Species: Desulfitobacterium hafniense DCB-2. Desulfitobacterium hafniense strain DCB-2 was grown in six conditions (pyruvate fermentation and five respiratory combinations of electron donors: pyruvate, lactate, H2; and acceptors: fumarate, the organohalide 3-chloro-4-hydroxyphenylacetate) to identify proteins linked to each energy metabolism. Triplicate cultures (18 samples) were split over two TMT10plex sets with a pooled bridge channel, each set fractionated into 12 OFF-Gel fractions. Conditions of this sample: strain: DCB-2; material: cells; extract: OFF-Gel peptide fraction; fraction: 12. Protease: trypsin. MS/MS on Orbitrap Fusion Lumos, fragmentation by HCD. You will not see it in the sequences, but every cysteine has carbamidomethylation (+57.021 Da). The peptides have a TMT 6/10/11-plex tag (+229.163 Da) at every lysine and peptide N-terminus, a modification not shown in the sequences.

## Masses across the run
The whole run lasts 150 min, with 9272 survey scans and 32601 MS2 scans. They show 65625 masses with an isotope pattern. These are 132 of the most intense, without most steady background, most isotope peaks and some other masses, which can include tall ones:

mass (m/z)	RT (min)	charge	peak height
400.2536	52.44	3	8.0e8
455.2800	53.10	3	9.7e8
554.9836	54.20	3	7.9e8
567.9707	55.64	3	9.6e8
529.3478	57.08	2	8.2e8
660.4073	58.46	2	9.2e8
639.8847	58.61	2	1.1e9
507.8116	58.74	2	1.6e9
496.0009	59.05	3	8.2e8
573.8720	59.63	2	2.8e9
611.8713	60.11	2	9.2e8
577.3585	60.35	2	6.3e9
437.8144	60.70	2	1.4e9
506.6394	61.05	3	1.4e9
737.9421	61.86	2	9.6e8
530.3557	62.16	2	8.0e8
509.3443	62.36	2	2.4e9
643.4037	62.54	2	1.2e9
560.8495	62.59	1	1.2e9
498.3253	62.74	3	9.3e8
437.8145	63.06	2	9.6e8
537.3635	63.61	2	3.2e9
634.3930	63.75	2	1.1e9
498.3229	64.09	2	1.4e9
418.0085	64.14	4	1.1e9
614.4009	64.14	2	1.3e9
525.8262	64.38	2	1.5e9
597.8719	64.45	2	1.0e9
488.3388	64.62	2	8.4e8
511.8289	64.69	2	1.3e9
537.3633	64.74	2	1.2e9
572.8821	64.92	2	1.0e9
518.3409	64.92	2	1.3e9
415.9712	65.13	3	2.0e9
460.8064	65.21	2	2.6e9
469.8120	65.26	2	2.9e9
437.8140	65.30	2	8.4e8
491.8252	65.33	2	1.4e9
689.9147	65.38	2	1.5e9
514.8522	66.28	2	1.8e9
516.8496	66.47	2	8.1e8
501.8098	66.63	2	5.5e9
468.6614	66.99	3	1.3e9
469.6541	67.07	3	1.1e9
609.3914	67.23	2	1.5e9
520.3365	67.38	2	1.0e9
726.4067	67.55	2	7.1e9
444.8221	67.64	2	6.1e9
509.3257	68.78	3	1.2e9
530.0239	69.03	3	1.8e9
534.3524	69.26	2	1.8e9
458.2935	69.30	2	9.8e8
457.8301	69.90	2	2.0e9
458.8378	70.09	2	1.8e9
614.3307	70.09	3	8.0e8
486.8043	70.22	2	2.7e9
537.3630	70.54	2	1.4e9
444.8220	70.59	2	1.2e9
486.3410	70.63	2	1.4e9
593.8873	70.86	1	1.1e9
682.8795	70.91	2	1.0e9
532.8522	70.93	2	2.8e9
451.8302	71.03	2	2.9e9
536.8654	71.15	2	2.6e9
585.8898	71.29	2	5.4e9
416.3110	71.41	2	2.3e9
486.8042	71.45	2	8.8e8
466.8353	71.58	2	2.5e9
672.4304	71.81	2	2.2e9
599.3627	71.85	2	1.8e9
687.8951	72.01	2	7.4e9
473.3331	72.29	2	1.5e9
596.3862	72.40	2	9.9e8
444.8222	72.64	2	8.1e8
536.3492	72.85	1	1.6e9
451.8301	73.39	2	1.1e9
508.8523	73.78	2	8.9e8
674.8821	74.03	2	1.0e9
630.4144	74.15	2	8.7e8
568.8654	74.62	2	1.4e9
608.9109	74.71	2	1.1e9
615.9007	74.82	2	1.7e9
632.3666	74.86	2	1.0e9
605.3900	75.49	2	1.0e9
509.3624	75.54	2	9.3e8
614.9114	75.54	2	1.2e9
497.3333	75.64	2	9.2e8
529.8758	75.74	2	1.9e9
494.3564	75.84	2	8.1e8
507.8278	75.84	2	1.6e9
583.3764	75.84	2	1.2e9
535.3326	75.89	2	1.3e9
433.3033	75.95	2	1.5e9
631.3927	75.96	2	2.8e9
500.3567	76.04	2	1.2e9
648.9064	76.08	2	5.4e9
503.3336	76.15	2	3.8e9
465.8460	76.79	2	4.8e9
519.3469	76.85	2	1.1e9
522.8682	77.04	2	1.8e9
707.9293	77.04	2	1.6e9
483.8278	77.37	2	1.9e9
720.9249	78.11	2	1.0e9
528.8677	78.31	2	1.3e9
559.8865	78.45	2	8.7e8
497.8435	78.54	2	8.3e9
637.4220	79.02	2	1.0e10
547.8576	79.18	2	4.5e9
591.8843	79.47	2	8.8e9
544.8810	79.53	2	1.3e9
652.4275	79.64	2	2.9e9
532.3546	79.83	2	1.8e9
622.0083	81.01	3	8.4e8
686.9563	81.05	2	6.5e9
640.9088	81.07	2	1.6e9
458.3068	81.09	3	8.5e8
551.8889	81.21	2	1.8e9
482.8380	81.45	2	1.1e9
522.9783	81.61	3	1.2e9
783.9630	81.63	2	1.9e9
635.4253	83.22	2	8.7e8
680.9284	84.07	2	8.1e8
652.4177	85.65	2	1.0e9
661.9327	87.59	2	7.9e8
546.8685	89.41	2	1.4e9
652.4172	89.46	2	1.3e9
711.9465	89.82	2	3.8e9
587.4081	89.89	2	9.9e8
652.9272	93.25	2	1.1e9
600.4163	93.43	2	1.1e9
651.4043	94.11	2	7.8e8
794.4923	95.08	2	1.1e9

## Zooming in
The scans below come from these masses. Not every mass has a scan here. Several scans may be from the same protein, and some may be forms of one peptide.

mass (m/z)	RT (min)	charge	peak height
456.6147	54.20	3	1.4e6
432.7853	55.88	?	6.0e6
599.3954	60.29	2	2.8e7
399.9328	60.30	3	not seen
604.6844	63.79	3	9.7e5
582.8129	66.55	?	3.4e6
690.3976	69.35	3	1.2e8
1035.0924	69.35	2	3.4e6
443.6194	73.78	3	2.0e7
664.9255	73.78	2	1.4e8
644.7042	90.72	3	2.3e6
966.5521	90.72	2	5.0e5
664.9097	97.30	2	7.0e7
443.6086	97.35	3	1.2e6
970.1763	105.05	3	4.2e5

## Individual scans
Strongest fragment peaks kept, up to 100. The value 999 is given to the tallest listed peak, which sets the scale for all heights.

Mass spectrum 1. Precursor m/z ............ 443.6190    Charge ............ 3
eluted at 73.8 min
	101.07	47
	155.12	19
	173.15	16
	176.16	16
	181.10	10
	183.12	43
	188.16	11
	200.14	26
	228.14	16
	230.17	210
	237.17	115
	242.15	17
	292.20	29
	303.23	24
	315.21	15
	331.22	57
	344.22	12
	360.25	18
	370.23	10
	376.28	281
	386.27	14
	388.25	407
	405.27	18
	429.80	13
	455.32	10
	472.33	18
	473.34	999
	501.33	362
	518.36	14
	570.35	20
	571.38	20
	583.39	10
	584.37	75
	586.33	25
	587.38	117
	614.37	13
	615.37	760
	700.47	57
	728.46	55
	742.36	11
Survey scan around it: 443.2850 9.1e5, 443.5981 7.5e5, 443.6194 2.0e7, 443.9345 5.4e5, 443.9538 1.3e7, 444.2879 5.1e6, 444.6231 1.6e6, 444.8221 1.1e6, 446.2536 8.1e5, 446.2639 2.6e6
Identified fragments:
376.28: y(1)+ +K
473.34: y(2)+ +P
237.17: y(2)++
331.22: b(1)+ +T
388.25: b(2)+ +G
501.33: b(3)+ +I
615.37: b(4)+ +N
728.46: b(5)+ +L
455.32: y(2)-H2O+
583.39: y(3)-H2O+
584.37: y(3)-NH3+
370.23: b(2)-H2O+
303.23: a(1)+
360.25: a(2)+
587.38: a(4)+
700.47: a(5)+
200.14: internal-IN-CO
228.14: internal-IN
242.15: internal-LQ
101.07: immonium Q
230.17: whole tag
Candidate peptides: {"TGINLQPK": "99%"}
From: Peptidase M29 aminopeptidase II (Dhaf_2902, B8FYK2)

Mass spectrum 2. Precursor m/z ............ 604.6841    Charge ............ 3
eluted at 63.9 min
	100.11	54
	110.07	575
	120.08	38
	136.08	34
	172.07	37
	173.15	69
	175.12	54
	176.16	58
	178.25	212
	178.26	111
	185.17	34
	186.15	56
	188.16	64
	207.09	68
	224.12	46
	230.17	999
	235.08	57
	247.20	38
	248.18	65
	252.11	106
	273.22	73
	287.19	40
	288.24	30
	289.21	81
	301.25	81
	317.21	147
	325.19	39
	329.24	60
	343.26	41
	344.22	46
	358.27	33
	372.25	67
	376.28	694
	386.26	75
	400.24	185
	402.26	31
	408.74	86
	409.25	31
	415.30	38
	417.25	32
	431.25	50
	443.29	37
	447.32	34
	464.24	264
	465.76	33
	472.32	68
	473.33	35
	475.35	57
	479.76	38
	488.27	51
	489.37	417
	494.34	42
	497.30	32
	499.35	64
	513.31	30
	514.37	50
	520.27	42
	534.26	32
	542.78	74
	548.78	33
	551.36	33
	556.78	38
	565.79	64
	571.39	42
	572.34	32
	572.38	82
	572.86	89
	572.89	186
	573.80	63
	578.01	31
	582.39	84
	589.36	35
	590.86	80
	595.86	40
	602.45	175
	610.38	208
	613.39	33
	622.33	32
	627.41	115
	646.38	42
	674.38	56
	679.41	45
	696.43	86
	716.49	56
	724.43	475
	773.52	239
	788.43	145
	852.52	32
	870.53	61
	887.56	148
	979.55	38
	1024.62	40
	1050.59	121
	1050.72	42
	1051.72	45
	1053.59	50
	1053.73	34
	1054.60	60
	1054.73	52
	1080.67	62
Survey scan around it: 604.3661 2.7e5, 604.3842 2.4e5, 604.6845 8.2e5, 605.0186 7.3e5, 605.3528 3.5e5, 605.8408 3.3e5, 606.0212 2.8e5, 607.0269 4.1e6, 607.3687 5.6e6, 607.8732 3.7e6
Identified fragments:
376.28: y(1)+ +K
489.37: y(2)+ +I
602.45: y(3)+ +L
716.49: y(4)+ +N
773.52: y(5)+ +G
887.56: y(6)+ +N
1024.62: y(7)+ +H
317.21: b(1)+ +S
464.24: b(2)+ +M[+15.9949]
674.38: b(4)+ +PL
788.43: b(5)+ +N
520.27: b(7)++ +HN
548.78: b(8)++ +G
358.27: y(1)-H2O+
870.53: y(6)-NH3+
400.24: b(2)-CH4SO+
497.30: b(3)-CH4SO+
610.38: b(4)-CH4SO+
724.43: b(5)-CH4SO+
289.21: a(1)+
646.38: a(4)+
325.19: internal-PLN
110.07: immonium H
230.17: whole tag
Candidate peptides: {"SM[+15.9949]PLNHNGNLIK": "99%"}
From: Peptidase M29 aminopeptidase II (Dhaf_2902, B8FYK2)

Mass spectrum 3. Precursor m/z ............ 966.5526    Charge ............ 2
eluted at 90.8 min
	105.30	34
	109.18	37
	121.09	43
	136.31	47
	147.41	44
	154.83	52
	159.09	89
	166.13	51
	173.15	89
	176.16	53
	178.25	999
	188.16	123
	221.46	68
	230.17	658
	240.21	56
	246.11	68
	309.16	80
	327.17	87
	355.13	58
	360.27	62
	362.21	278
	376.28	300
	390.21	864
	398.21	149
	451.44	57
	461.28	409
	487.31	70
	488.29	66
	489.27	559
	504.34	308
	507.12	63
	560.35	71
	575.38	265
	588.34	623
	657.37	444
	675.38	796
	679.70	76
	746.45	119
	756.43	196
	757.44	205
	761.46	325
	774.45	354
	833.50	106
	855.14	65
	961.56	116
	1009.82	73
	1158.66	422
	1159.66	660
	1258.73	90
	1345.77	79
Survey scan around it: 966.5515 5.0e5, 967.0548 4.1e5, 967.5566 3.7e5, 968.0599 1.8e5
Identified fragments:
376.28: y(1)+ +K
504.34: y(2)+ +Q
575.38: y(3)+ +A
761.46: y(4)+ +W
1158.66: y(8)+
390.21: b(1)+ +C
489.27: b(2)+ +V
588.34: b(3)+ +V
675.38: b(4)+ +S
774.45: b(5)+ +V
487.31: y(2)-NH3+
657.37: b(4)-H2O+
756.43: b(5)-H2O+
362.21: a(1)+
461.28: a(2)+
560.35: a(3)+
746.45: a(5)+
309.16: internal-PTQ-H2O
327.17: internal-PTQ
398.21: internal-PTQA
159.09: immonium W
230.17: whole tag
Candidate peptides: {"CVVSVPTQAWAQK": "99%"}
From: Peptidase M29 aminopeptidase II (Dhaf_2902, B8FYK2)

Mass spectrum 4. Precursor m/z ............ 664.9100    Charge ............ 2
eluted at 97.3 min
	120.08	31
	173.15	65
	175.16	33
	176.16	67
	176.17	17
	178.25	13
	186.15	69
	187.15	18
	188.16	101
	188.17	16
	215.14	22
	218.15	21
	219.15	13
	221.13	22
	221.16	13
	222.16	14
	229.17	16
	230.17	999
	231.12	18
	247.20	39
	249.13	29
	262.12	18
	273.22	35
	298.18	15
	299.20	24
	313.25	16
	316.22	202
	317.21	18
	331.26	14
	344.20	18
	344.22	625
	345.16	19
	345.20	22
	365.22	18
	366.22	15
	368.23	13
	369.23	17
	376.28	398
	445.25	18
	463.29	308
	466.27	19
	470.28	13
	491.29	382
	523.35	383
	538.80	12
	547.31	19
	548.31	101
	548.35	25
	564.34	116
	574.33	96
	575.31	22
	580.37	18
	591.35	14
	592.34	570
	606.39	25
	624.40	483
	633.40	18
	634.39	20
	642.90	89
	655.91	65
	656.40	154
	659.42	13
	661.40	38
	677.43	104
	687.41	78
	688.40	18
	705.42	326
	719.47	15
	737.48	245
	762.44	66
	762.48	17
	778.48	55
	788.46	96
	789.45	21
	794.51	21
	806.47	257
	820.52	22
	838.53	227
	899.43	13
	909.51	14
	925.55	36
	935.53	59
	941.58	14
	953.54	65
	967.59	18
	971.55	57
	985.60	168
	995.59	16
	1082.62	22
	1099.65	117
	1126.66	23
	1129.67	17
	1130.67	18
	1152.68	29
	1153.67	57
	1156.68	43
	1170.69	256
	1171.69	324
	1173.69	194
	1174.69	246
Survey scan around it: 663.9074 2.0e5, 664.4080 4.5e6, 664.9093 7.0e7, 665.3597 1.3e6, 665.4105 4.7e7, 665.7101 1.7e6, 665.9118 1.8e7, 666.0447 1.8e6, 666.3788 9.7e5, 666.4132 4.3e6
Identified fragments:
376.28: y(1)+ +K
523.35: y(2)+ +F
624.40: y(3)+ +T
737.48: y(4)+ +L
838.53: y(5)+ +T
985.60: y(6)+ +F
344.22: b(1)+ +N
491.29: b(2)+ +F
592.34: b(3)+ +T
705.42: b(4)+ +L
806.47: b(5)+ +T
953.54: b(6)+ +F
606.39: y(3)-H2O+
719.47: y(4)-H2O+
820.52: y(5)-H2O+
967.59: y(6)-H2O+
574.33: b(3)-H2O+
575.31: b(3)-NH3+
687.41: b(4)-H2O+
688.40: b(4)-NH3+
788.46: b(5)-H2O+
935.53: b(6)-H2O+
316.22: a(1)+
463.29: a(2)+
564.34: a(3)+
677.43: a(4)+
778.48: a(5)+
925.55: a(6)+
655.91: prec-H2O++
656.40: prec-NH3++
187.15: internal-TL-CO
215.14: internal-TL
221.13: internal-FT-CO
231.12: internal-FT-H2O
249.13: internal-FT
120.08: immonium F
230.17: whole tag
Candidate peptides: {"NFTLTFK": "99%"}
From: Peptidase M29 aminopeptidase II (Dhaf_2902, B8FYK2)

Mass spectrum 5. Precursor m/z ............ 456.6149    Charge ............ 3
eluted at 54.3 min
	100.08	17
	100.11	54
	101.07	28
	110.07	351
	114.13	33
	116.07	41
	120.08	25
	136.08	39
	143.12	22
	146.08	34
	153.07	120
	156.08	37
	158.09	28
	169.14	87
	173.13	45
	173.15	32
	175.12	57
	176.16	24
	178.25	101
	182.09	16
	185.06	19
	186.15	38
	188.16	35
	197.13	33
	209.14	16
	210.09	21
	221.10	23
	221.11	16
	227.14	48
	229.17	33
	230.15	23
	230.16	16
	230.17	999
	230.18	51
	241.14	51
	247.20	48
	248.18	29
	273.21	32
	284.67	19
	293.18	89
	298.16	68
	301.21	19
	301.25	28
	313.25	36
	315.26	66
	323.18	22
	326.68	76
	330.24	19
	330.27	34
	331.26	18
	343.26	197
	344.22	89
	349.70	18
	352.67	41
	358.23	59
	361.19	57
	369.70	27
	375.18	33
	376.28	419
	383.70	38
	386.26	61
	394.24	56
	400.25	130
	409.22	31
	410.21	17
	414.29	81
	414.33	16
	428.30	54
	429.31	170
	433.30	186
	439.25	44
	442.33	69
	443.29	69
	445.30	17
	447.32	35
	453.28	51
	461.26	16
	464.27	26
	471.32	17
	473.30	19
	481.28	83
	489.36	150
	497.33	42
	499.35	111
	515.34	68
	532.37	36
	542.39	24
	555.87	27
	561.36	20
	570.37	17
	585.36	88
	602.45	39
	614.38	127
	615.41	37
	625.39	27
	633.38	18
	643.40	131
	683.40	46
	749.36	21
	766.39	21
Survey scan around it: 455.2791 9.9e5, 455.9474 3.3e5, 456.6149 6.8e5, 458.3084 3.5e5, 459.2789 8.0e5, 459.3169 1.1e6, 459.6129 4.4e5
Against scan 2, the neutral mass is about 444.21 Da lighter. The peaks in common include scan 2's y(1)+, y(2)+ and y(3)+. Shifted by that mass, divided by the ion's charge: that scan's b(5)+ to 344.22 (b(1)+ here), b(7)++ to 298.16 (b(3)++ here), b(8)++ to 326.68 (b(4)++ here).
Identified fragments:
376.28: y(1)+ +K
489.36: y(2)+ +I
602.45: y(3)+ +L
344.22: b(1)+ +N
481.28: b(2)+ +H
241.14: b(2)++
298.16: b(3)++ +N
326.68: b(4)++ +G
766.39: b(5)+ +N
383.70: b(5)++
749.36: b(5)-NH3+
375.18: b(5)-NH3++
453.28: a(2)+
110.07: immonium H
230.17: whole tag
Candidate peptides: {"NHNGNLIK": "99%"}
From: Peptidase M29 aminopeptidase II (Dhaf_2902, B8FYK2)

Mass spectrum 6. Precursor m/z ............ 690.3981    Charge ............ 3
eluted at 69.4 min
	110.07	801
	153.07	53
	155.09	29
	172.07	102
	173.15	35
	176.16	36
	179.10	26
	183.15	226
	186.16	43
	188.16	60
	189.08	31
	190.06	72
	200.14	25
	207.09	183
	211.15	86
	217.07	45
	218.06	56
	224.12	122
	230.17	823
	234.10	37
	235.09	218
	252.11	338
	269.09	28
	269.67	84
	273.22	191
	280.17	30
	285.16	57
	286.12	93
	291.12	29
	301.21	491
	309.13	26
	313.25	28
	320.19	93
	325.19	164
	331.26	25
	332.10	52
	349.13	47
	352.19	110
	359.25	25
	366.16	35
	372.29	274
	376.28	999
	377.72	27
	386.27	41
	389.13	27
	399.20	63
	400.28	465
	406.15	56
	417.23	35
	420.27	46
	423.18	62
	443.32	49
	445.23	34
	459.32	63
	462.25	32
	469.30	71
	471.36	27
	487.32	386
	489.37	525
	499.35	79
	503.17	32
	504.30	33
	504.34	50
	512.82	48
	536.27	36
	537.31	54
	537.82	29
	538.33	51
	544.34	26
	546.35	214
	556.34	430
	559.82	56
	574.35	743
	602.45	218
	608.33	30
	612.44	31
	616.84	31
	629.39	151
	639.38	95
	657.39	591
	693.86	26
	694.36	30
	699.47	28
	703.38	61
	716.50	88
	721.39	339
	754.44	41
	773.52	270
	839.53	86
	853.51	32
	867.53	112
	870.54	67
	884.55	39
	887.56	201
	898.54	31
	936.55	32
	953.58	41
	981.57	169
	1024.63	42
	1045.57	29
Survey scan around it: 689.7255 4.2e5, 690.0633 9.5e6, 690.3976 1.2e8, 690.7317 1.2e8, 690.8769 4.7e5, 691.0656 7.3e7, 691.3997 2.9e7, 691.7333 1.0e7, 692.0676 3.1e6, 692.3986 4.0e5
Compared with scan 2, the neutral mass is about 257.14 Da heavier. Recurring here: scan 2's y(1)+, y(2)+, y(3)+, y(4)+, y(5)+, y(6)+ and y(7)+. Shifted by that mass: scan 2's b(1)+ to 574.35 (b(4)+ here), b(2)+ to 721.39 (b(5)+ here), b(5)+ to 1045.57 (b(8)+ here).
Identified fragments:
376.28: y(1)+ +K
489.37: y(2)+ +I
602.45: y(3)+ +L
716.50: y(4)+ +N
773.52: y(5)+ +G
887.56: y(6)+ +N
1024.63: y(7)+ +H
512.82: y(7)++
301.21: b(1)+ +A
400.28: b(2)+ +V
487.32: b(3)+ +S
574.35: b(4)+ +S
721.39: b(5)+ +M[+15.9949]
1045.57: b(8)+ +PLN
359.25: y(1)-NH3+
471.36: y(2)-H2O+
699.47: y(4)-NH3+
870.54: y(6)-NH3+
504.30: y(7)-NH3++
469.30: b(3)-H2O+
556.34: b(4)-H2O+
657.39: b(5)-CH4SO+
703.38: b(5)-H2O+
754.44: b(6)-CH4SO+
867.53: b(7)-CH4SO+
981.57: b(8)-CH4SO+
273.22: a(1)+
372.29: a(2)+
459.32: a(3)+
546.35: a(4)+
172.07: internal-NG
183.15: internal-PL-CO
211.15: internal-PL
224.12: internal-NH-CO
252.11: internal-NH
285.16: internal-GNL
286.12: internal-NGN
309.13: internal-HNG
325.19: internal-PLN
366.16: internal-NHN
399.20: internal-NGNL
423.18: internal-NHNG
462.25: internal-PLNH
110.07: immonium H
230.17: whole tag
Candidate peptides: {"AVSSM[+15.9949]PLNHNGNLIK": "99%"}
From: Peptidase M29 aminopeptidase II (Dhaf_2902, B8FYK2)

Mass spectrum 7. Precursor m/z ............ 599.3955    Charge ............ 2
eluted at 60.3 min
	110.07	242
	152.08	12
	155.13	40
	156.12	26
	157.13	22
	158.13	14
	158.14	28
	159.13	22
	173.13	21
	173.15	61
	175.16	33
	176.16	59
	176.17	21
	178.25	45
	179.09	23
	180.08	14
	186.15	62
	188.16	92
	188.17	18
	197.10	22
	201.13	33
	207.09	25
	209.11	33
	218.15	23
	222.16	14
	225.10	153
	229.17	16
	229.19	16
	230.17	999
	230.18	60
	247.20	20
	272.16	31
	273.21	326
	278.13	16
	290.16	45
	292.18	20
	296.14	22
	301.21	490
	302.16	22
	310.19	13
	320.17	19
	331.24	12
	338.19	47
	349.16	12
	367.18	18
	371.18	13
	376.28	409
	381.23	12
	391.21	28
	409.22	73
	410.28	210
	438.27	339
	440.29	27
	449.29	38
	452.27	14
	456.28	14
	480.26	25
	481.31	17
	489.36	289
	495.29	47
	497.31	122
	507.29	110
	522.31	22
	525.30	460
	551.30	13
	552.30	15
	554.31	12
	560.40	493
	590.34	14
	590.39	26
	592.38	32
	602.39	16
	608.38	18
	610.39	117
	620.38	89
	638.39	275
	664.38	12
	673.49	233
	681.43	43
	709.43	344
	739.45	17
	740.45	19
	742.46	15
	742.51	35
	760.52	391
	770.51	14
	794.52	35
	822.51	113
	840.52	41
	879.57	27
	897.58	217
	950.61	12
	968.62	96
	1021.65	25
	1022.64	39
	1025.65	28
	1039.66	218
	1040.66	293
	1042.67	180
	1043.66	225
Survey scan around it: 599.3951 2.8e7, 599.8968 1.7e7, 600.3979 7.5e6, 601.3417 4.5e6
Identified fragments:
376.28: y(1)+ +K
489.36: y(2)+ +L
560.40: y(3)+ +A
673.49: y(4)+ +I
760.52: y(5)+ +S
897.58: y(6)+ +H
449.29: y(6)++
301.21: b(1)+ +A
438.27: b(2)+ +H
525.30: b(3)+ +S
638.39: b(4)+ +I
709.43: b(5)+ +A
822.51: b(6)+ +L
742.51: y(5)-H2O+
879.57: y(6)-H2O+
440.29: y(6)-H2O++
507.29: b(3)-H2O+
620.38: b(4)-H2O+
273.21: a(1)+
410.28: a(2)+
497.31: a(3)+
610.39: a(4)+
681.43: a(5)+
794.52: a(6)+
590.39: prec-H2O++
173.13: internal-SI-CO
197.10: internal-HS-CO
201.13: internal-SI
207.09: internal-HS-H2O
225.10: internal-HS
272.16: internal-SIA
320.17: internal-HSI-H2O
338.19: internal-HSI
409.22: internal-HSIA
110.07: immonium H
230.17: whole tag
Candidate peptides: {"AHSIALK": "99%"}
From: Peptidase M29 aminopeptidase II (Dhaf_2902, B8FYK2)

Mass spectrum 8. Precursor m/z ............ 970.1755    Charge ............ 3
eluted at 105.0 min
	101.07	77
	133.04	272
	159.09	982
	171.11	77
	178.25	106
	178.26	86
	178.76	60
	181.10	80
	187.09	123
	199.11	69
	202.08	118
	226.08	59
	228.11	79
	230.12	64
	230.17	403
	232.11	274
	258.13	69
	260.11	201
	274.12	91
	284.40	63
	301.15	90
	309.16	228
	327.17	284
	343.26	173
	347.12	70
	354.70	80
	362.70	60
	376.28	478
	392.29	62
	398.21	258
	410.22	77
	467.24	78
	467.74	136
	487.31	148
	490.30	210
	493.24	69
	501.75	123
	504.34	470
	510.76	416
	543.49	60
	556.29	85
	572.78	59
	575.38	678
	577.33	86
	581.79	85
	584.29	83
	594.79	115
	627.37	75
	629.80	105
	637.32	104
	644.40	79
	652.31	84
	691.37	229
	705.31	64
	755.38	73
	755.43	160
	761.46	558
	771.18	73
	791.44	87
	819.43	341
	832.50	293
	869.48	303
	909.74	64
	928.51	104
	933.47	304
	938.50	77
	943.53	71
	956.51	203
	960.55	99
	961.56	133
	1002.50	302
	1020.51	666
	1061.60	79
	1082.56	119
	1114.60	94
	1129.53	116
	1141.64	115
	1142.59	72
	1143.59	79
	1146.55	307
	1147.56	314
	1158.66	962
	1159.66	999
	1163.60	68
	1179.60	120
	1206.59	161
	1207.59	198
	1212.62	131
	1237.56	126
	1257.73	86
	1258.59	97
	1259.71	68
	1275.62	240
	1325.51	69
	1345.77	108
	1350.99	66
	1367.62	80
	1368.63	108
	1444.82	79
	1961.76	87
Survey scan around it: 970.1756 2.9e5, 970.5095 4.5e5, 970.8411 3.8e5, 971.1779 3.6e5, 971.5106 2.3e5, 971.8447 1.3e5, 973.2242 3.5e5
Relative to scan 3, this peptide measures about 976.41 Da heavier. The peaks in common include scan 3's y(1)+, y(2)+, y(3)+, y(4)+ and y(8)+.
Identified fragments:
376.28: y(1)+ +K
504.34: y(2)+ +Q
575.38: y(3)+ +A
761.46: y(4)+ +W
832.50: y(5)+ +A
960.55: y(6)+ +Q
1061.60: y(7)+ +T
1158.66: y(8)+ +P
1257.73: y(9)+ +V
343.26: b(1)+ +L
490.30: b(2)+ +M[+15.9949]
577.33: b(3)+ +S
691.37: b(4)+ +N
819.43: b(5)+ +Q
933.47: b(6)+ +N
1020.51: b(7)+ +S
1206.59: b(8)+ +W
487.31: y(2)-NH3+
943.53: y(6)-NH3+
1141.64: y(8)-NH3+
627.37: b(4)-CH4SO+
755.43: b(5)-CH4SO+
869.48: b(6)-CH4SO+
956.51: b(7)-CH4SO+
1002.50: b(7)-H2O+
1142.59: b(8)-CH4SO+
791.44: a(5)+
171.11: internal-PT-CO
181.10: internal-PT-H2O
199.11: internal-PT
202.08: internal-SN
230.12: internal-TQ
232.11: internal-CV-CO
258.13: internal-AW
260.11: internal-CV
274.12: internal-SW
301.15: internal-TQA
309.16: internal-PTQ-H2O
327.17: internal-PTQ
347.12: internal-WC
398.21: internal-PTQA
584.29: internal-PTQAW
101.07: immonium Q
133.04: immonium C(cam)
159.09: immonium W
230.17: whole tag
1143.59: b(8)-CH4SO+ isotope
1159.66: y(8)+ isotope
1207.59: b(8)+ isotope
Candidate peptides: {"LM[+15.9949]SNQNSWCVVSVPTQAWAQK": "99%"}
From: Peptidase M29 aminopeptidase II (Dhaf_2902, B8FYK2)

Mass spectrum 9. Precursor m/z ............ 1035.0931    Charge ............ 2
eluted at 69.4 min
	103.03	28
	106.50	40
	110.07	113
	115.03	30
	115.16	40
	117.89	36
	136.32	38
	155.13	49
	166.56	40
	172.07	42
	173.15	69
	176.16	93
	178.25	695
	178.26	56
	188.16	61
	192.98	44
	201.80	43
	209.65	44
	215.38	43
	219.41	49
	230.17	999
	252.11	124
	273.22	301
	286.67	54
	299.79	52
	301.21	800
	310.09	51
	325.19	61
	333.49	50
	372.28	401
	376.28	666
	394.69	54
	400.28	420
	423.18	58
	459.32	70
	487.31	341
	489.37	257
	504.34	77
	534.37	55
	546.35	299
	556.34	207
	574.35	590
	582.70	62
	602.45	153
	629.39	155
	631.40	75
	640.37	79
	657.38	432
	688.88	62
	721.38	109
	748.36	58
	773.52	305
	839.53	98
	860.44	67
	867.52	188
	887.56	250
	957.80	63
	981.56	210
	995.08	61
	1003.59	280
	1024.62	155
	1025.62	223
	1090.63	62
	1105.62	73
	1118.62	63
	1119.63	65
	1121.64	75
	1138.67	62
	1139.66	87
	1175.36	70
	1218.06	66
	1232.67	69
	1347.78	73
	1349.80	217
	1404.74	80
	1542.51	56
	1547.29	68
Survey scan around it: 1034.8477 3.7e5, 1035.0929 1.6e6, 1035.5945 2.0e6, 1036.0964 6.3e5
Same neutral mass as scan 6, in a different charge state and at about the same time. Recurring here: scan 6's b(4)+, b(5)+, y(1)+, y(2)+, y(3)+, y(5)+, y(6)+ and y(7)+.
Identified fragments:
376.28: y(1)+ +K
489.37: y(2)+ +I
602.45: y(3)+ +L
773.52: y(5)+ +GN
887.56: y(6)+ +N
1024.62: y(7)+ +H
1138.67: y(8)+ +N
301.21: b(1)+ +A
400.28: b(2)+ +V
487.31: b(3)+ +S
574.35: b(4)+ +S
721.38: b(5)+ +M[+15.9949]
1121.64: y(8)-NH3+
556.34: b(4)-H2O+
657.38: b(5)-CH4SO+
867.52: b(7)-CH4SO+
981.56: b(8)-CH4SO+
1118.62: b(9)-CH4SO+
1232.67: b(10)-CH4SO+
273.22: a(1)+
372.28: a(2)+
459.32: a(3)+
546.35: a(4)+
172.07: internal-NG
252.11: internal-NH
325.19: internal-PLN
423.18: internal-NHNG
110.07: immonium H
230.17: whole tag
1119.63: b(9)-CH4SO+ isotope
Candidate peptides: {"AVSSM[+15.9949]PLNHNGNLIK": "99%"}
From: Peptidase M29 aminopeptidase II (Dhaf_2902, B8FYK2)

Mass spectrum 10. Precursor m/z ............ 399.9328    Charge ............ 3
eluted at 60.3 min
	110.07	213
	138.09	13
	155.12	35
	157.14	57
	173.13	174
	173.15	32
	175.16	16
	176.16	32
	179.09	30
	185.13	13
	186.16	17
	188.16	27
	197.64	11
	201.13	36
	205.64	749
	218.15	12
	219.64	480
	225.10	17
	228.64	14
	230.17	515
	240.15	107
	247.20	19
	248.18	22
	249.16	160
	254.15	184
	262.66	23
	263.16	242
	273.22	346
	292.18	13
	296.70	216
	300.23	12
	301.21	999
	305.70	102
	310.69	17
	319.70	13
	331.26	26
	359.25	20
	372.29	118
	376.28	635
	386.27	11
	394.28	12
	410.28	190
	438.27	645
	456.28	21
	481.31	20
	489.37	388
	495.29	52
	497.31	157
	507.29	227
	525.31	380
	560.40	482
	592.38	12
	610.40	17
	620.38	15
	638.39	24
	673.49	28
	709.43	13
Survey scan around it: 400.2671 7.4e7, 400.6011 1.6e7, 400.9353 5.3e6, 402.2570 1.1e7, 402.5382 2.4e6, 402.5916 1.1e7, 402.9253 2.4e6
Same neutral mass as scan 7, at another charge and at about the same time. Shared peaks include scan 7's b(2)+, b(3)+, b(4)+, b(5)+, y(1)+, y(2)+, y(3)+ and y(4)+.
Identified fragments:
376.28: y(1)+ +K
489.37: y(2)+ +L
560.40: y(3)+ +A
673.49: y(4)+ +I
301.21: b(1)+ +A
438.27: b(2)+ +H
219.64: b(2)++
525.31: b(3)+ +S
263.16: b(3)++
638.39: b(4)+ +I
319.70: b(4)++
709.43: b(5)+ +A
359.25: y(1)-NH3+
507.29: b(3)-H2O+
254.15: b(3)-H2O++
620.38: b(4)-H2O+
310.69: b(4)-H2O++
273.22: a(1)+
410.28: a(2)+
497.31: a(3)+
610.40: a(4)+
157.14: internal-IA-CO
173.13: internal-SI-CO
185.13: internal-IA
201.13: internal-SI
225.10: internal-HS
110.07: immonium H
230.17: whole tag
Candidate peptides: {"AHSIALK": "99%"}
From: Peptidase M29 aminopeptidase II (Dhaf_2902, B8FYK2)

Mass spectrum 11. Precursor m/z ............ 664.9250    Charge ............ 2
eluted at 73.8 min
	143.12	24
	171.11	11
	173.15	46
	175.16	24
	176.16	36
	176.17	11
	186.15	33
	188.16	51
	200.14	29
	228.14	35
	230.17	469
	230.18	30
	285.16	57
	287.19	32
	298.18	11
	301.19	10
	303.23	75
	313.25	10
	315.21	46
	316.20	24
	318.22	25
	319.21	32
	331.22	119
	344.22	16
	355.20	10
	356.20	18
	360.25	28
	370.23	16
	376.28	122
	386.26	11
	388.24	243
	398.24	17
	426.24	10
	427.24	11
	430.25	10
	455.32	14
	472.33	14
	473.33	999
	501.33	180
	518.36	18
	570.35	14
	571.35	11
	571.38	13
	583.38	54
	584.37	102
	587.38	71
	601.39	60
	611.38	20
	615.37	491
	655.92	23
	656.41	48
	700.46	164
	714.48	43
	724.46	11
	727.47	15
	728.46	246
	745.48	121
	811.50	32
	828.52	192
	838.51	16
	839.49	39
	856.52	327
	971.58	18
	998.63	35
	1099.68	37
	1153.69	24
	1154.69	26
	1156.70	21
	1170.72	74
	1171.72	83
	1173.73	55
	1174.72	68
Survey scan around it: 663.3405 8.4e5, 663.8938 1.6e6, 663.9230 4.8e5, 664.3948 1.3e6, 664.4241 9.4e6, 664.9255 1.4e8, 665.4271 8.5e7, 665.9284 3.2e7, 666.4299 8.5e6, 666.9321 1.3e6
The same neutral mass as scan 1, at another charge and at about the same time. Shared peaks include scan 1's b(1)+, b(2)+, b(3)+, b(4)+, b(5)+, y(1)+ and y(2)+.
Identified fragments:
376.28: y(1)+ +K
473.33: y(2)+ +P
601.39: y(3)+ +Q
714.48: y(4)+ +L
828.52: y(5)+ +N
998.63: y(7)+ +GI
331.22: b(1)+ +T
388.24: b(2)+ +G
501.33: b(3)+ +I
615.37: b(4)+ +N
728.46: b(5)+ +L
856.52: b(6)+ +Q
455.32: y(2)-H2O+
583.38: y(3)-H2O+
584.37: y(3)-NH3+
811.50: y(5)-NH3+
370.23: b(2)-H2O+
838.51: b(6)-H2O+
839.49: b(6)-NH3+
303.23: a(1)+
360.25: a(2)+
587.38: a(4)+
700.46: a(5)+
655.92: prec-H2O++
656.41: prec-NH3++
143.12: internal-GI-CO
171.11: internal-GI
200.14: internal-IN-CO
228.14: internal-IN
285.16: internal-GIN
356.20: internal-NLQ
398.24: internal-GINL
230.17: whole tag
Candidate peptides: {"TGINLQPK": "99%"}
From: Peptidase M29 aminopeptidase II (Dhaf_2902, B8FYK2)

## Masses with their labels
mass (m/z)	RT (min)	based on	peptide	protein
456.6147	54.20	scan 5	NHNGNLIK	Peptidase M29 aminopeptidase II (B8FYK2)
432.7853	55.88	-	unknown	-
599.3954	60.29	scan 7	AHSIALK	Peptidase M29 aminopeptidase II (B8FYK2)
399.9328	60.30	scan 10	AHSIALK	Peptidase M29 aminopeptidase II (B8FYK2)
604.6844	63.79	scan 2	SM[+15.9949]PLNHNGNLIK	Peptidase M29 aminopeptidase II (B8FYK2)
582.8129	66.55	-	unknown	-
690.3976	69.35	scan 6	AVSSM[+15.9949]PLNHNGNLIK	Peptidase M29 aminopeptidase II (B8FYK2)
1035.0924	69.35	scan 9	AVSSM[+15.9949]PLNHNGNLIK	Peptidase M29 aminopeptidase II (B8FYK2)
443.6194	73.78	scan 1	TGINLQPK	Peptidase M29 aminopeptidase II (B8FYK2)
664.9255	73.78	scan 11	TGINLQPK	Peptidase M29 aminopeptidase II (B8FYK2)
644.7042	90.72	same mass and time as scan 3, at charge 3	CVVSVPTQAWAQK	Peptidase M29 aminopeptidase II (B8FYK2)
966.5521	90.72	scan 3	CVVSVPTQAWAQK	Peptidase M29 aminopeptidase II (B8FYK2)
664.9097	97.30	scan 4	NFTLTFK	Peptidase M29 aminopeptidase II (B8FYK2)
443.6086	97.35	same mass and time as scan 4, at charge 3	NFTLTFK	Peptidase M29 aminopeptidase II (B8FYK2)
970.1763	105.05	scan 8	LM[+15.9949]SNQNSWCVVSVPTQAWAQK	Peptidase M29 aminopeptidase II (B8FYK2)

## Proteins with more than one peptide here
- Scans 1, 2, 3, 4, 5, 6, 7, 8, 9, 10 and 11: 8 peptides of Peptidase M29 aminopeptidase II (Dhaf_2902, B8FYK2). These scans cover residues 16-23, 121-127, 133-153 and 263-284 of its 409 residues.